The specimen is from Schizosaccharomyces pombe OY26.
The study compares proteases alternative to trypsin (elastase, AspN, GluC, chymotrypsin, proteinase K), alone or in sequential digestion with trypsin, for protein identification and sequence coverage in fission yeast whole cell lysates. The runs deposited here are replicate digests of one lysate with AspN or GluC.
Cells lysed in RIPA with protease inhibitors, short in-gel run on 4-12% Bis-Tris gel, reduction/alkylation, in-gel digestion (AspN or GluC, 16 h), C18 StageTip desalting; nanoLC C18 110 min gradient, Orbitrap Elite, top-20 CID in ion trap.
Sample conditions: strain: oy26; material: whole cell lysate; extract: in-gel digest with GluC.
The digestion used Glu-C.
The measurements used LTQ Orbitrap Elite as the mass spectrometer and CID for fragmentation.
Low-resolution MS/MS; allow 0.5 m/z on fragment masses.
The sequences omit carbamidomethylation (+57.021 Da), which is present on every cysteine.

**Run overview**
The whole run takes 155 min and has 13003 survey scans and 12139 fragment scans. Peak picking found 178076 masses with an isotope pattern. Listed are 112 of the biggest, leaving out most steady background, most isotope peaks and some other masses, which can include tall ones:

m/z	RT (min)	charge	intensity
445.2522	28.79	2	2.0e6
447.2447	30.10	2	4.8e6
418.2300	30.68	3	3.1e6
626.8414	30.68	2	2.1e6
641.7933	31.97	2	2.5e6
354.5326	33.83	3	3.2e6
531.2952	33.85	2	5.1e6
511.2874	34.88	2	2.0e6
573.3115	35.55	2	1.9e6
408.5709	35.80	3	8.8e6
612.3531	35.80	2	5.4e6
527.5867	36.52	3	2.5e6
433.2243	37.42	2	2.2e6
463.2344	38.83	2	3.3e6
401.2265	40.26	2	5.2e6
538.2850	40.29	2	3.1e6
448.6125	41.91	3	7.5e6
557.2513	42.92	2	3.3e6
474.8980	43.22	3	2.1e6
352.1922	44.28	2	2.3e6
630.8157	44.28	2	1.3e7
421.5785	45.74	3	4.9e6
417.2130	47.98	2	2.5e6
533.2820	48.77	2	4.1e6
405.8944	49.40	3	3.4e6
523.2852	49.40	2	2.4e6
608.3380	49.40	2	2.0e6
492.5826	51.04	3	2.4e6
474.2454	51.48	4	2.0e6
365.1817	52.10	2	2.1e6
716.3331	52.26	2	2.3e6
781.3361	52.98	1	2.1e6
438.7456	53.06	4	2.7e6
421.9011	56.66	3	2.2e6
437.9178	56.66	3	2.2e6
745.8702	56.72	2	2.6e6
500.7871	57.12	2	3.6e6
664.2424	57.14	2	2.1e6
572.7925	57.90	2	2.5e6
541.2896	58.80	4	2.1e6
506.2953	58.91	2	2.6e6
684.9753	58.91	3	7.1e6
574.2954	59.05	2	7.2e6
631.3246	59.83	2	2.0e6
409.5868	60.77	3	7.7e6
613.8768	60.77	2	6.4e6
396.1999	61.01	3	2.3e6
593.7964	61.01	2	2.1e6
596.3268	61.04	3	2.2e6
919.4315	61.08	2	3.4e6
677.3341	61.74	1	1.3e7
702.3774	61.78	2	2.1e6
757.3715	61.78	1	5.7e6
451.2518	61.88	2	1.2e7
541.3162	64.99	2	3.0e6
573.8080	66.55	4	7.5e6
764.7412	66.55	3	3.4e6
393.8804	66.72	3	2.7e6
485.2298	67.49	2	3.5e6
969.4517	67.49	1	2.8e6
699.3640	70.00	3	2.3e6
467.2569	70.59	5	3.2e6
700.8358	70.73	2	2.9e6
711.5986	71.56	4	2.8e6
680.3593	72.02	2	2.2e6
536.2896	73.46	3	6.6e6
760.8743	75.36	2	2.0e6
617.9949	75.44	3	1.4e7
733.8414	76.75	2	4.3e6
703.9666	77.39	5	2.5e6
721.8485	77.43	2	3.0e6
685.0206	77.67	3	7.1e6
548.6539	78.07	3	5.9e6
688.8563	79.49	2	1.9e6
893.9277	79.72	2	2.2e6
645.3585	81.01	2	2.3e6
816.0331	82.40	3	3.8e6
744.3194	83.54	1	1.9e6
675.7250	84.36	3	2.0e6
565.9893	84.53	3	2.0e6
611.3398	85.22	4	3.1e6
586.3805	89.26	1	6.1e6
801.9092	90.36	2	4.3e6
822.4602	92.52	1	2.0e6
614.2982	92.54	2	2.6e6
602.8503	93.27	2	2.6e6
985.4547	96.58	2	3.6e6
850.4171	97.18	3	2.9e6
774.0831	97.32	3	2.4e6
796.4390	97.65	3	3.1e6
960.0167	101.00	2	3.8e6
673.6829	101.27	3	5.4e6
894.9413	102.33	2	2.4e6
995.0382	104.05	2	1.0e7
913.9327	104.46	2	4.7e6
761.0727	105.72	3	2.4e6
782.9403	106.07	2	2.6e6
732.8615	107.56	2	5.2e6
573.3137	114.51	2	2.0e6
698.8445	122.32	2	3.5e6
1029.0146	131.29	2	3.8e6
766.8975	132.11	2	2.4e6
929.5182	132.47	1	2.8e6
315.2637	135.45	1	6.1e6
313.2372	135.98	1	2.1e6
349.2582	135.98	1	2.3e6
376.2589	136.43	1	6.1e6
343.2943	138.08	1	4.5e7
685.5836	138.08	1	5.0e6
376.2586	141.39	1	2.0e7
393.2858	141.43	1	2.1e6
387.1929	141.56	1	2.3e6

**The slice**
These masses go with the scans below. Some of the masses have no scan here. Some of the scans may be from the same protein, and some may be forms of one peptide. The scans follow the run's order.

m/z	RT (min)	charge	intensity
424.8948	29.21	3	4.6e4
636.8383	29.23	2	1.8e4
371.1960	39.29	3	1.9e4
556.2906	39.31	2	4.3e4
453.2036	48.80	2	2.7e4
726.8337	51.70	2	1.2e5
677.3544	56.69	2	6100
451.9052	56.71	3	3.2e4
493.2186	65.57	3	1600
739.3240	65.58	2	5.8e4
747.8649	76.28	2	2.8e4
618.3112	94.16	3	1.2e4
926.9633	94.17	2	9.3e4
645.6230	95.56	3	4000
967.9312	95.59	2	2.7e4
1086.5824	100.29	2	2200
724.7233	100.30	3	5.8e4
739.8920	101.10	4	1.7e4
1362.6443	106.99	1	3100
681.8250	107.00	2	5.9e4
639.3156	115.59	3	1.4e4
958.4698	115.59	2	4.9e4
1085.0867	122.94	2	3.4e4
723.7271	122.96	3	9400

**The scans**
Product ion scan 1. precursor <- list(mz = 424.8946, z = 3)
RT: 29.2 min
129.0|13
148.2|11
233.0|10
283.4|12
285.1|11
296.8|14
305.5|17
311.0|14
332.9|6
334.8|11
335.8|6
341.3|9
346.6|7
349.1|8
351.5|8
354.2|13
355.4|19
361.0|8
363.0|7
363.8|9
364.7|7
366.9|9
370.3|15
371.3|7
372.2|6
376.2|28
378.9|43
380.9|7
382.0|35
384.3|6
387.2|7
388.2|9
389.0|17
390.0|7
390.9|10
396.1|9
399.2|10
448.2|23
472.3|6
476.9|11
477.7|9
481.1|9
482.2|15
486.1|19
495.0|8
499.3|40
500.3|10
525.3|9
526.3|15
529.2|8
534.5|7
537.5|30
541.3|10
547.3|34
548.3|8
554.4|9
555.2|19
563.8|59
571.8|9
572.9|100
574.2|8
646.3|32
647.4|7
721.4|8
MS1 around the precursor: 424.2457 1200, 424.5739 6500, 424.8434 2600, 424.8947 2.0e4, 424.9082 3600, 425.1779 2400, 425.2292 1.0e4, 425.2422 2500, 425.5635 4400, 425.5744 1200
Proposed peptide: KAGNKQVVYHE
Match probability: 99%
Protein: Serine O-succinyltransferase (cys2, Q10341)
Assignments: 572.9 [y10^2], 378.9 [y6-18^2], 499.3 [b5], 547.3 [y4], 646.3 [y5], 537.5 [y9^2], 448.2 [y3], 354.2 [b4-17], 148.2 [y1], 285.1 [y2], 500.3 [b5 iso1], 554.4 [b10-18^2], 363.8 [b7^2], 495.0 [b9^2], 548.3 [y4 iso1], 647.4 [y5 iso1]

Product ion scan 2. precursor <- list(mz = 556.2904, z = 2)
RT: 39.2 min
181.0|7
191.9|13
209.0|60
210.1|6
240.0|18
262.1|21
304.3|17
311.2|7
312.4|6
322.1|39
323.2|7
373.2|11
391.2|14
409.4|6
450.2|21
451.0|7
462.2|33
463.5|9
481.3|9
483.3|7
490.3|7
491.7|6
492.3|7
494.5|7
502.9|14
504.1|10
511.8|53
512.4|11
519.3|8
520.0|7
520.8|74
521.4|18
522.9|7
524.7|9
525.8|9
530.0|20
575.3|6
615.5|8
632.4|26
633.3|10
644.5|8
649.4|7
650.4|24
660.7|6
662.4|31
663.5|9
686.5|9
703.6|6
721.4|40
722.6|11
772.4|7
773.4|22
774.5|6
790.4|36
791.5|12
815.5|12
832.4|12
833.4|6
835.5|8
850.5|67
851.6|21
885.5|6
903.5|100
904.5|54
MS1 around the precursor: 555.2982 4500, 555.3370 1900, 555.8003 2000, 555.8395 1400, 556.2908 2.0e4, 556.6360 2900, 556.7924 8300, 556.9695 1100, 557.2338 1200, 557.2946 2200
Proposed peptide: AHLQSIAEKD
Match probability: 99%
Protein: Probable proteasome subunit alpha type-1 (SPBC646.16, O94517)
Assignments: 903.5 [y8], 520.8 [y9^2], 850.5 [b8], 209.0 [b2], 904.5 [y8 iso1], 721.4 [b7], 322.1 [b3], 790.4 [y7], 462.2 [y4], 662.4 [y6], 632.4 [b6-18], 650.4 [b6], 773.4 [y7-17], 851.6 [b8 iso1], 450.2 [b4], 262.1 [y2], 391.2 [y3], 832.4 [b8-18], 791.5 [y7 iso1], 373.2 [y3-18], 663.5 [y6 iso1], 519.3 [b5-18], 772.4 [y7-18], 451.0 [b4 iso1], 181.0 [a2], 885.5 [y8-18], 774.5 [y7-17 iso1], 575.3 [y5]

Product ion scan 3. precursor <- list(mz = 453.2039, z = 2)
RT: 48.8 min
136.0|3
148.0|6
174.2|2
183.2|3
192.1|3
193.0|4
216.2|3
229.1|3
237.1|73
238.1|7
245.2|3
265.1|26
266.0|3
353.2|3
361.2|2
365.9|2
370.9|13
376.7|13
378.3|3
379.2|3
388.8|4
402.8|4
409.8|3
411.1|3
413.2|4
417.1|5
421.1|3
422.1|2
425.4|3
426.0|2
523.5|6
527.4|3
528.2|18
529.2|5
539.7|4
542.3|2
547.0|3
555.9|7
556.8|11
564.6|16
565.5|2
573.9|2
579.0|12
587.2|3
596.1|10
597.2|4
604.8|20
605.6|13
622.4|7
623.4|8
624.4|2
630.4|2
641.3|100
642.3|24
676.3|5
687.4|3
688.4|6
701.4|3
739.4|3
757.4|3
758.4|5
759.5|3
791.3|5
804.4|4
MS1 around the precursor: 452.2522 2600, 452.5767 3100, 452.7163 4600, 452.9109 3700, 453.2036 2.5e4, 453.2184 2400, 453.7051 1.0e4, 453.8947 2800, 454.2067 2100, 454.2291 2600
Proposed peptide: TYLDHAGE
Match probability: 99%
Protein: Serine O-succinyltransferase (cys2, Q10341)
Assignments: 641.3 [y6], 237.1 [a2], 265.1 [b2], 642.3 [y6 iso1], 528.2 [y5], 370.9 [b7-18^2], 623.4 [y6-18], 148.0 [y1], 529.2 [y5 iso1], 758.4 [b7], 413.2 [y4], 804.4 [y7], 701.4 [b6], 378.3 [b3], 759.5 [b7 iso1], 630.4 [b5], 624.4 [y6-18 iso1]

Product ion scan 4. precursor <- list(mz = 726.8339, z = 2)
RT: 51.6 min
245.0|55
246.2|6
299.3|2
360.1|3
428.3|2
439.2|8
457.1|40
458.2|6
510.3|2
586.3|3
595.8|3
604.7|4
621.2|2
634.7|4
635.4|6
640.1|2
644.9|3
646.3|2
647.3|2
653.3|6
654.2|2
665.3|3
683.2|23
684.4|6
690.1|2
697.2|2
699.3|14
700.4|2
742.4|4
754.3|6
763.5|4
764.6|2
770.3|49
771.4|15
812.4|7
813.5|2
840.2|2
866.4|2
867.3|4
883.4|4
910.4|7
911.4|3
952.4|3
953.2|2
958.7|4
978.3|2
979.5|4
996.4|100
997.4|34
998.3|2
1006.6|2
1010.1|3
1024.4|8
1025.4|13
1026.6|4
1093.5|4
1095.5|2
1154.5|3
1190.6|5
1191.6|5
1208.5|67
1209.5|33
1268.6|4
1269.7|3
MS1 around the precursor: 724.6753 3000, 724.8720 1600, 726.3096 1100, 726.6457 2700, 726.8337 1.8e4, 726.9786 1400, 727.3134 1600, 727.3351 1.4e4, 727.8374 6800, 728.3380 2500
Proposed peptide: IANEDRAPEPDPE
Match probability: 99%
Protein: Serine O-succinyltransferase (cys2, Q10341)
Assignments: 996.4 [b9], 1208.5 [b11], 245.0 [y2], 770.3 [b7], 457.1 [y4], 997.4 [b9 iso1], 1209.5 [b11 iso1], 683.2 [y6], 771.4 [b7 iso1], 699.3 [b6], 1025.4 [y9], 439.2 [y4-18], 910.4 [y8], 458.2 [y4 iso1], 754.3 [y7], 1190.6 [b11-18], 742.4 [a7], 1093.5 [b10], 1026.6 [y9 iso1], 867.3 [b8], 1268.6 [y11], 634.7 [y11^2], 1154.5 [y10], 665.3 [y6-18], 911.4 [y8 iso1], 360.1 [y3], 586.3 [y5], 1269.7 [y11 iso1], 700.4 [b6 iso1], 978.3 [b9-18]

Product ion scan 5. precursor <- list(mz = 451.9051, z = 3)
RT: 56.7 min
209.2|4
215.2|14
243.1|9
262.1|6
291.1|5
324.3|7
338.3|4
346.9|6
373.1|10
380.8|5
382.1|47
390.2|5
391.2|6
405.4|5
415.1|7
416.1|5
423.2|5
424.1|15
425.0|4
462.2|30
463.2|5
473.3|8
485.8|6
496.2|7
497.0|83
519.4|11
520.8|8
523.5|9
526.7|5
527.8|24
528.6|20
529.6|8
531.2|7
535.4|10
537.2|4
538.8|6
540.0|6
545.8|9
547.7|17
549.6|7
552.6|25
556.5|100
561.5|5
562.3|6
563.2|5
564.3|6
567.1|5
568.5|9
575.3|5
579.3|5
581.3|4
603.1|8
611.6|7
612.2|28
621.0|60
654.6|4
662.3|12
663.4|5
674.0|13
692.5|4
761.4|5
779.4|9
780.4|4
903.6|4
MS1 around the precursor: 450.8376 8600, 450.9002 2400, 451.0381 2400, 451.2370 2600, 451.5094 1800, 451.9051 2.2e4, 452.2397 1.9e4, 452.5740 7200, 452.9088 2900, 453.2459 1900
Against scan 2, the neutral mass is about 242.13 Da heavier. The peaks in common include scan 2's y2, y3, y4, y5, y6 and y9^2. Moved by the same mass: that scan's b3 to 564.3 (b5 here).
Proposed peptide: IEAHLQSIAEKD
Match probability: 99%
Protein: Probable proteasome subunit alpha type-1 (SPBC646.16, O94517)
Assignments: 556.5 [y10^2], 621.0 [y11^2], 462.2 [y4], 215.2 [a2], 662.3 [y6], 373.1 [y3-18], 243.1 [b2], 779.4 [b7], 473.3 [b9-18^2], 520.8 [y9^2], 346.9 [b6^2], 391.2 [y3], 564.3 [b5], 262.1 [y2], 463.2 [y4 iso1], 575.3 [y5], 663.4 [y6 iso1], 780.4 [b7 iso1]

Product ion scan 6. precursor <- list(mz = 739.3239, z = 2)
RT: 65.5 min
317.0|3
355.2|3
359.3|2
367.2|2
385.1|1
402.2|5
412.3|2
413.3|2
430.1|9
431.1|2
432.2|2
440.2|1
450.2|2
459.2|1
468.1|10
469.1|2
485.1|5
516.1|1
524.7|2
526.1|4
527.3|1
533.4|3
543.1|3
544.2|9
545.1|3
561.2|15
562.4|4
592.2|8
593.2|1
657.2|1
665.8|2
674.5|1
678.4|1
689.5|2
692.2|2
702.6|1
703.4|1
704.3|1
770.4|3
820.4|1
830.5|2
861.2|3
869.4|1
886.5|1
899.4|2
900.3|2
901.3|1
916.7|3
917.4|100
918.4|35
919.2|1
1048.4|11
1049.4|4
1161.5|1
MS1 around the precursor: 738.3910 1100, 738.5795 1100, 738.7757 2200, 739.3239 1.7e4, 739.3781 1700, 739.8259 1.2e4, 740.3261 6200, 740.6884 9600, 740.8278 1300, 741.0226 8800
Proposed peptide: SDNLMPVECQRE
Match probability: 99%
Protein: Serine O-succinyltransferase (cys2, Q10341)
Assignments: 917.4 [y7], 918.4 [y7 iso1], 561.2 [b5], 1048.4 [y8], 544.2 [b5-17], 430.1 [b4], 592.2 [y4], 402.2 [a4], 1049.4 [y8 iso1], 562.4 [b5 iso1], 317.0 [b3], 545.1 [b5-17 iso1], 543.1 [b5-18], 450.2 [y7-18^2], 899.4 [y7-18], 524.7 [y8^2], 431.1 [b4 iso1], 593.2 [y4 iso1]

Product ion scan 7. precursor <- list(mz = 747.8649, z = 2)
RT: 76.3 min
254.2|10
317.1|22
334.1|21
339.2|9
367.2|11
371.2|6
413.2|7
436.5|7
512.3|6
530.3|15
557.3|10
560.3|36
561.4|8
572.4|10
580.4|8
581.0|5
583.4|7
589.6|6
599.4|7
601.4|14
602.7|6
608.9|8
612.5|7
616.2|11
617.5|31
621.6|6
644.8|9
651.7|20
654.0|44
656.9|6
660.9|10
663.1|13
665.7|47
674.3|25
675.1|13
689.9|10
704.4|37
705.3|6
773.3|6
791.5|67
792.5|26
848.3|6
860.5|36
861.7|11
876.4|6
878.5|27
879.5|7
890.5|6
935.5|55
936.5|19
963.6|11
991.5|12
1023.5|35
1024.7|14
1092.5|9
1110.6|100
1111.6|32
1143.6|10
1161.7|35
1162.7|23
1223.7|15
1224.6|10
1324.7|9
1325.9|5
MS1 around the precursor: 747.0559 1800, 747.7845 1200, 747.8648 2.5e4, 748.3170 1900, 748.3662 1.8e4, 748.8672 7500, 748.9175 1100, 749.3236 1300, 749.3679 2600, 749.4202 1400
Proposed peptide: VATISYRSGPEWE
Match probability: 99%
Protein: Serine O-succinyltransferase (cys2, Q10341)
Assignments: 1110.6 [y9], 791.5 [b7], 935.5 [b9], 654.0 [y11-18^2], 704.4 [y6], 860.5 [y7], 560.3 [y4], 1161.7 [b11], 1023.5 [y8], 1111.6 [y9 iso1], 617.5 [y5], 878.5 [b8], 792.5 [b7 iso1], 1162.7 [b11 iso1], 334.1 [y2], 936.5 [b9 iso1], 1223.7 [y10], 663.1 [y11^2], 367.2 [b4-18], 861.7 [y7 iso1], 1224.6 [y10 iso1], 1143.6 [b11-18], 254.2 [b3-18], 1092.5 [y9-18], 1324.7 [y11], 561.4 [y4 iso1], 612.5 [y10^2], 879.5 [b8 iso1], 599.4 [y5-18], 512.3 [y8^2], 705.3 [y6 iso1], 1325.9 [y11 iso1]

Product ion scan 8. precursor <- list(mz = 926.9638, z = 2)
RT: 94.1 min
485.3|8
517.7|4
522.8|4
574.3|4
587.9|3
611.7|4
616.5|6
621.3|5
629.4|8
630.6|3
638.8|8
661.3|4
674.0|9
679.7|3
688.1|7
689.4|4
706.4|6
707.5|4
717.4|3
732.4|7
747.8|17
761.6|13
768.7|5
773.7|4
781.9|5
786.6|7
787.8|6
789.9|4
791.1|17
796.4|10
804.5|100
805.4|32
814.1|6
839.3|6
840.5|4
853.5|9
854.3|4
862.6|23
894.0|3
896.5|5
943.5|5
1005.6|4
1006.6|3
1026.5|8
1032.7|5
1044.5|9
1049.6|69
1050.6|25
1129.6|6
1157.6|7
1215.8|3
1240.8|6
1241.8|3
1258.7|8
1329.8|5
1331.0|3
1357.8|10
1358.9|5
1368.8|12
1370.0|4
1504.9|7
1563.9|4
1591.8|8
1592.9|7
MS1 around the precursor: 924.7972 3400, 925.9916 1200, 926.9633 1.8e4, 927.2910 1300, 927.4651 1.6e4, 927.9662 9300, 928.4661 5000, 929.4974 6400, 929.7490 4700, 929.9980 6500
Proposed peptide: [+42.0106]-SQARGFDRTITVFSPE
Match probability: 99%
Protein: Probable proteasome subunit alpha type-1 (SPBC646.16, O94517)
Assignments: 804.5 [b7], 1049.6 [y9], 805.4 [b7 iso1], 1050.6 [y9 iso1], 862.6 [y15^2], 761.6 [b13^2], 1368.8 [y12], 1357.8 [b12-17], 853.5 [b15^2 or y15-18^2], 1044.5 [b9-17], 485.3 [b4], 1591.8 [b14-17], 1258.7 [b11-17], 1157.6 [b10-17], 1592.9 [b14-17 iso1], 786.6 [b7-18], 1504.9 [b13-17], 943.5 [b8-17], 1358.9 [b12-17 iso1], 1032.7 [y9-17], 689.4 [b6]

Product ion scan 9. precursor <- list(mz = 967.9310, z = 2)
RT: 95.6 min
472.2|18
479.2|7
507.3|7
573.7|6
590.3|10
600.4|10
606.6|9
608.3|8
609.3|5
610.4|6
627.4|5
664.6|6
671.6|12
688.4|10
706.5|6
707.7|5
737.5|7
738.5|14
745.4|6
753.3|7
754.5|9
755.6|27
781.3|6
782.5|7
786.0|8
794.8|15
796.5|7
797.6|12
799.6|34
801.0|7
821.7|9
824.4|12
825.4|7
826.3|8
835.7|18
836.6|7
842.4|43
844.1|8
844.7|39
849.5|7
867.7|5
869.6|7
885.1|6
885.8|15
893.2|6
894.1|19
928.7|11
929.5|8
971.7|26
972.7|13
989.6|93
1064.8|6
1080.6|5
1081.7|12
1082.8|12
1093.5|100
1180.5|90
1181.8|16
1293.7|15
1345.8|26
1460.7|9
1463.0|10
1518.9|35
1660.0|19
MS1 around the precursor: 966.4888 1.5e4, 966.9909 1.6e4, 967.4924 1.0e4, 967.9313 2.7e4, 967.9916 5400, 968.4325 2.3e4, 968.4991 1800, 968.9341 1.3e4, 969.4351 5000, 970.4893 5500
Proposed peptide: QSSNPQLSFPCVDQAQE
Match probability: 99%
Protein: Serine O-succinyltransferase (cys2, Q10341)
Assignments: 1093.5 [y9], 989.6 [b9], 1180.5 [y10], 842.4 [b8], 1518.9 [y13], 755.6 [b7], 1345.8 [b12], 971.7 [b9-18], 1660.0 [b15], 1293.7 [y11], 738.5 [b7-17], 972.7 [b9-18 iso1], 824.4 [b8-18], 671.6 [y6-18], 590.3 [y5], 1460.7 [b13], 737.5 [b7-18], 849.5 [y7]

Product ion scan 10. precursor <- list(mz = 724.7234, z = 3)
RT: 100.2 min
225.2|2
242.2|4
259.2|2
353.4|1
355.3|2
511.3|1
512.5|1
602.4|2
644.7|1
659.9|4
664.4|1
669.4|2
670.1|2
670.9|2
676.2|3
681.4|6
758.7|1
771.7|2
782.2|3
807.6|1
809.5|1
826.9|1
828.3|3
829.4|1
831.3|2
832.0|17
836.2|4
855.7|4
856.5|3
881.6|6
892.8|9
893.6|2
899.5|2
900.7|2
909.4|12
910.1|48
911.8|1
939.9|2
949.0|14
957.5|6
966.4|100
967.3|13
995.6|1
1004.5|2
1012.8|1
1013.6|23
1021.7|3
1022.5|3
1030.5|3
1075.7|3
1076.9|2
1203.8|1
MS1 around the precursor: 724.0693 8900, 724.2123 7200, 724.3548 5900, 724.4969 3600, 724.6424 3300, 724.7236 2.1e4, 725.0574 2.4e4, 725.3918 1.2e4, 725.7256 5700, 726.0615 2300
Proposed peptide: LQIGVVEDDKPFRVLSVEE
Match probability: 99%
Protein: Probable proteasome subunit alpha type-1 (SPBC646.16, O94517)
Assignments: 966.4 [y17^2], 949.0 [b17^2], 909.4 [y16^2], 242.2 [b2], 659.9 [y11^2], 855.7 [b15^2], 782.2 [y13^2], 1030.5 [y18^2], 1075.7 [y9], 259.2 [y2-18], 1076.9 [y9 iso1]

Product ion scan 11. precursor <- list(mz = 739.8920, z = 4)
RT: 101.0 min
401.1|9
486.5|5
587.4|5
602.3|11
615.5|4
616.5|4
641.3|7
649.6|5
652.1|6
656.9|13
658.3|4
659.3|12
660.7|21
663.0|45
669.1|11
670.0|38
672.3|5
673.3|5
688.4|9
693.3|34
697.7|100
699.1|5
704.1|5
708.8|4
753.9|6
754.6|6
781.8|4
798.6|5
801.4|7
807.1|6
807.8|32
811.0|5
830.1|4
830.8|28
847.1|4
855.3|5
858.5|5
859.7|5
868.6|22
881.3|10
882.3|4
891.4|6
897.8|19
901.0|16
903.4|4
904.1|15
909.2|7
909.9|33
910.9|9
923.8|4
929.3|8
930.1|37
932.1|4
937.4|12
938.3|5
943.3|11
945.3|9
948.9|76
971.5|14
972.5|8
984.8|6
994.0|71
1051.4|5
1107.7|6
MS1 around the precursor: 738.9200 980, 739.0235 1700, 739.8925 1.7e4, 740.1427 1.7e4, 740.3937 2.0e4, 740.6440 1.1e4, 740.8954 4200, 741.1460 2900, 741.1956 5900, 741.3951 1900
Proposed peptide: IGPSLFKLDPAGFYIGYKATSAGPKQTE
Match probability: 99%
Protein: Probable proteasome subunit alpha type-1 (SPBC646.16, O94517)
Assignments: 948.9 [y27^3], 663.0 [y19^3], 909.9 [y17^2], 807.8 [y15^2], 971.5 [b9], 656.9 [b18^3 or y19-18^3], 937.4 [b27^3], 659.3 [y6], 602.3 [y5], 881.3 [y16^2], 945.3 [y18^2], 972.5 [b9 iso1], 1107.7 [y21^2], 753.9 [b14^2]

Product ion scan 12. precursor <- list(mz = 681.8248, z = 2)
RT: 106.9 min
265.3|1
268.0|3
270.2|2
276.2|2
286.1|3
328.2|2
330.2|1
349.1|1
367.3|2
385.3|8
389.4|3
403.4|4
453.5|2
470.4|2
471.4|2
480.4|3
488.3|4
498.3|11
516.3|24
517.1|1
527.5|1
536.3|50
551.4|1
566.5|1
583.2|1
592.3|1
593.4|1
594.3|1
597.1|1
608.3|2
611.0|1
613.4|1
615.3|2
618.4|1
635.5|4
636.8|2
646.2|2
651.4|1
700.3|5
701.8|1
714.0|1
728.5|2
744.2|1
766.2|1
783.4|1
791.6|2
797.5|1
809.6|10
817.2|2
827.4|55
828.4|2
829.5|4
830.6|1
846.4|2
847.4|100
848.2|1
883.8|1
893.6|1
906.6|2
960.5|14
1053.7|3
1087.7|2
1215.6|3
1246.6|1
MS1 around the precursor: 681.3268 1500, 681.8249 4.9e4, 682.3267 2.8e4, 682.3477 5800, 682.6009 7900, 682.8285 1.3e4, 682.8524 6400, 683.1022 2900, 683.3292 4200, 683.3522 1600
Proposed peptide: DTSVLPDVPYQE
Match probability: 99%
Protein: Serine O-succinyltransferase (cys2, Q10341)
Assignments: 847.4 [y7], 827.4 [b8], 536.3 [y4], 516.3 [b5], 960.5 [y8], 498.3 [b5-18], 809.6 [b8-18], 385.3 [b4-18], 403.4 [b4], 635.5 [y5], 488.3 [a5], 829.5 [y7-18], 1215.6 [b11], 286.1 [b3-18], 828.4 [b8 iso1], 848.2 [y7 iso1], 830.6 [y7-18 iso1]

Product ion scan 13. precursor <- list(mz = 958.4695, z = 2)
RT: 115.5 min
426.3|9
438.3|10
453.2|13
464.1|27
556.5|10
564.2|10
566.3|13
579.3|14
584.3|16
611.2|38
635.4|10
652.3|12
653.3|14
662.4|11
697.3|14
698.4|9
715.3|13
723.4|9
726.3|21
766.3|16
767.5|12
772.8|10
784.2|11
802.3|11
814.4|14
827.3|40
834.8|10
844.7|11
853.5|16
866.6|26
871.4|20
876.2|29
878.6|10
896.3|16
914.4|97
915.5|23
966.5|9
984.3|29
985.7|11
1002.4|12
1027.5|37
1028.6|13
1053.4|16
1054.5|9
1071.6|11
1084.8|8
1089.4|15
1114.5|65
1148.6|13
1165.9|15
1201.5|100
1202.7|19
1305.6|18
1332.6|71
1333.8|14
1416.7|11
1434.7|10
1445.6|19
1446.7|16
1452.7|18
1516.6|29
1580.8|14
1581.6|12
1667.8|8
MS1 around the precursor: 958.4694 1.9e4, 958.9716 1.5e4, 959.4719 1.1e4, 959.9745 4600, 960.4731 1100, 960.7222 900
Proposed peptide: TGIQALMSSLSTDFKSTE
Match probability: 99%
Protein: Probable proteasome subunit alpha type-1 (SPBC646.16, O94517)
Assignments: 1201.5 [y11], 914.4 [y8], 1332.6 [y12], 1114.5 [y10], 827.3 [y7], 611.2 [y5], 1027.5 [y9], 1516.6 [y14], 464.1 [y4], 915.5 [y8 iso1], 726.3 [y6], 871.4 [b9-18], 1445.6 [y13], 1202.7 [y11 iso1], 1452.7 [b14], 1305.6 [b13], 584.3 [b6], 1446.7 [y13 iso1], 1089.4 [b11], 1580.8 [b15], 697.3 [b7-18], 566.3 [b6-18], 1028.6 [y9 iso1], 453.2 [b5-18], 715.3 [b7], 1002.4 [b10], 1581.6 [b15 iso1], 802.3 [b8], 1434.7 [b14-18], 723.4 [y13^2], 1667.8 [b16]

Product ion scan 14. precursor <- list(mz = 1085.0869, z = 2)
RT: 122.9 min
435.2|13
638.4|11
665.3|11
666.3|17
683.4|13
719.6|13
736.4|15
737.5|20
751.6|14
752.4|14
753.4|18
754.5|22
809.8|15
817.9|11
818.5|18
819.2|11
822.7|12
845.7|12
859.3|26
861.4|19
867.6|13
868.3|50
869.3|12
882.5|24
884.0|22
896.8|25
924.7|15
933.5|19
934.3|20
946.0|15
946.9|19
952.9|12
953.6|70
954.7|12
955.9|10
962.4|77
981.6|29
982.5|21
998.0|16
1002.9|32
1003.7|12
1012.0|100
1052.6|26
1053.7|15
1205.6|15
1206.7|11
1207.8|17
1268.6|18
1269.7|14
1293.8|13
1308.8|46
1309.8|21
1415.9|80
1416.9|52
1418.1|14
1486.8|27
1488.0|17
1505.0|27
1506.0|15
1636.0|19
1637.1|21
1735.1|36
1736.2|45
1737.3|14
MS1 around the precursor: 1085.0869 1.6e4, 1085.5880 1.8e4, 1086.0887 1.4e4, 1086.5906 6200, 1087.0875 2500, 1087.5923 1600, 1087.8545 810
Proposed peptide: TNLIAGLAPLKDTPVMVMGVE
Match probability: 99%
Protein: Serine O-succinyltransferase (cys2, Q10341)
Assignments: 1012.0 [b20^2], 1415.9 [y13], 962.4 [y9], 1416.9 [y13 iso1], 868.3 [b17^2], 1308.8 [b13], 1736.2 [b17 iso1], 1735.1 [b17], 1505.0 [b15], 1486.8 [y14], 754.5 [b8], 1637.1 [b16 iso1], 1309.8 [b13 iso1], 737.5 [b8-17], 861.4 [y8], 1636.0 [b16], 818.5 [b16^2], 1207.8 [b12], 1488.0 [y14 iso1], 736.4 [b8-18], 1205.6 [y11], 1506.0 [b15 iso1], 435.2 [y4], 683.4 [b7], 665.3 [y6], 1206.7 [y11 iso1]

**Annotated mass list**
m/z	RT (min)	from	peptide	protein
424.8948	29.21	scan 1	KAGNKQVVYHE	cys2
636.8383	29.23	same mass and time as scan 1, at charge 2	KAGNKQVVYHE	cys2
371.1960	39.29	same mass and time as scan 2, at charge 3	AHLQSIAEKD	SPBC646.16
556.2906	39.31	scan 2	AHLQSIAEKD	SPBC646.16
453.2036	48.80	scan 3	TYLDHAGE	cys2
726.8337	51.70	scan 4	IANEDRAPEPDPE	cys2
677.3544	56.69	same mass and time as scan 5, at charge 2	IEAHLQSIAEKD	SPBC646.16
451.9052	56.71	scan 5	IEAHLQSIAEKD	SPBC646.16
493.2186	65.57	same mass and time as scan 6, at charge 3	SDNLMPVECQRE	cys2
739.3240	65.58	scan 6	SDNLMPVECQRE	cys2
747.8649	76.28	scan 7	VATISYRSGPEWE	cys2
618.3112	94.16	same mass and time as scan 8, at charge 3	[+42.0106]-SQARGFDRTITVFSPE	SPBC646.16
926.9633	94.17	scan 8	[+42.0106]-SQARGFDRTITVFSPE	SPBC646.16
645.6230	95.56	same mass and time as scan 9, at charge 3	QSSNPQLSFPCVDQAQE	cys2
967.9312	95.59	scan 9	QSSNPQLSFPCVDQAQE	cys2
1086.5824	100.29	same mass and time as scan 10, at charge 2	LQIGVVEDDKPFRVLSVEE	SPBC646.16
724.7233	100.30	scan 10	LQIGVVEDDKPFRVLSVEE	SPBC646.16
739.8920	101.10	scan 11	IGPSLFKLDPAGFYIGYKATSAGPKQTE	SPBC646.16
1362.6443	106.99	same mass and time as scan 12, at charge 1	DTSVLPDVPYQE	cys2
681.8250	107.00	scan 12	DTSVLPDVPYQE	cys2
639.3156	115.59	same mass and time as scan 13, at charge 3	TGIQALMSSLSTDFKSTE	SPBC646.16
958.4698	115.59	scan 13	TGIQALMSSLSTDFKSTE	SPBC646.16
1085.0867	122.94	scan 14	TNLIAGLAPLKDTPVMVMGVE	cys2
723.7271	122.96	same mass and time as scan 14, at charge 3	TNLIAGLAPLKDTPVMVMGVE	cys2

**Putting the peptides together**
- Scans 1, 3, 4, 6, 7, 9, 12 and 14: 8 peptides of Serine O-succinyltransferase (cys2, Q10341). These scans cover residues 20-36, 292-304, 328-335, 396-453 and 460-470 of its 504 residues.
- Scans 2, 5, 8, 10, 11 and 13: 6 peptides of Probable proteasome subunit alpha type-1 (SPBC646.16, O94517). These scans cover residues 2-17, 145-172 and 196-244 of its 244 residues.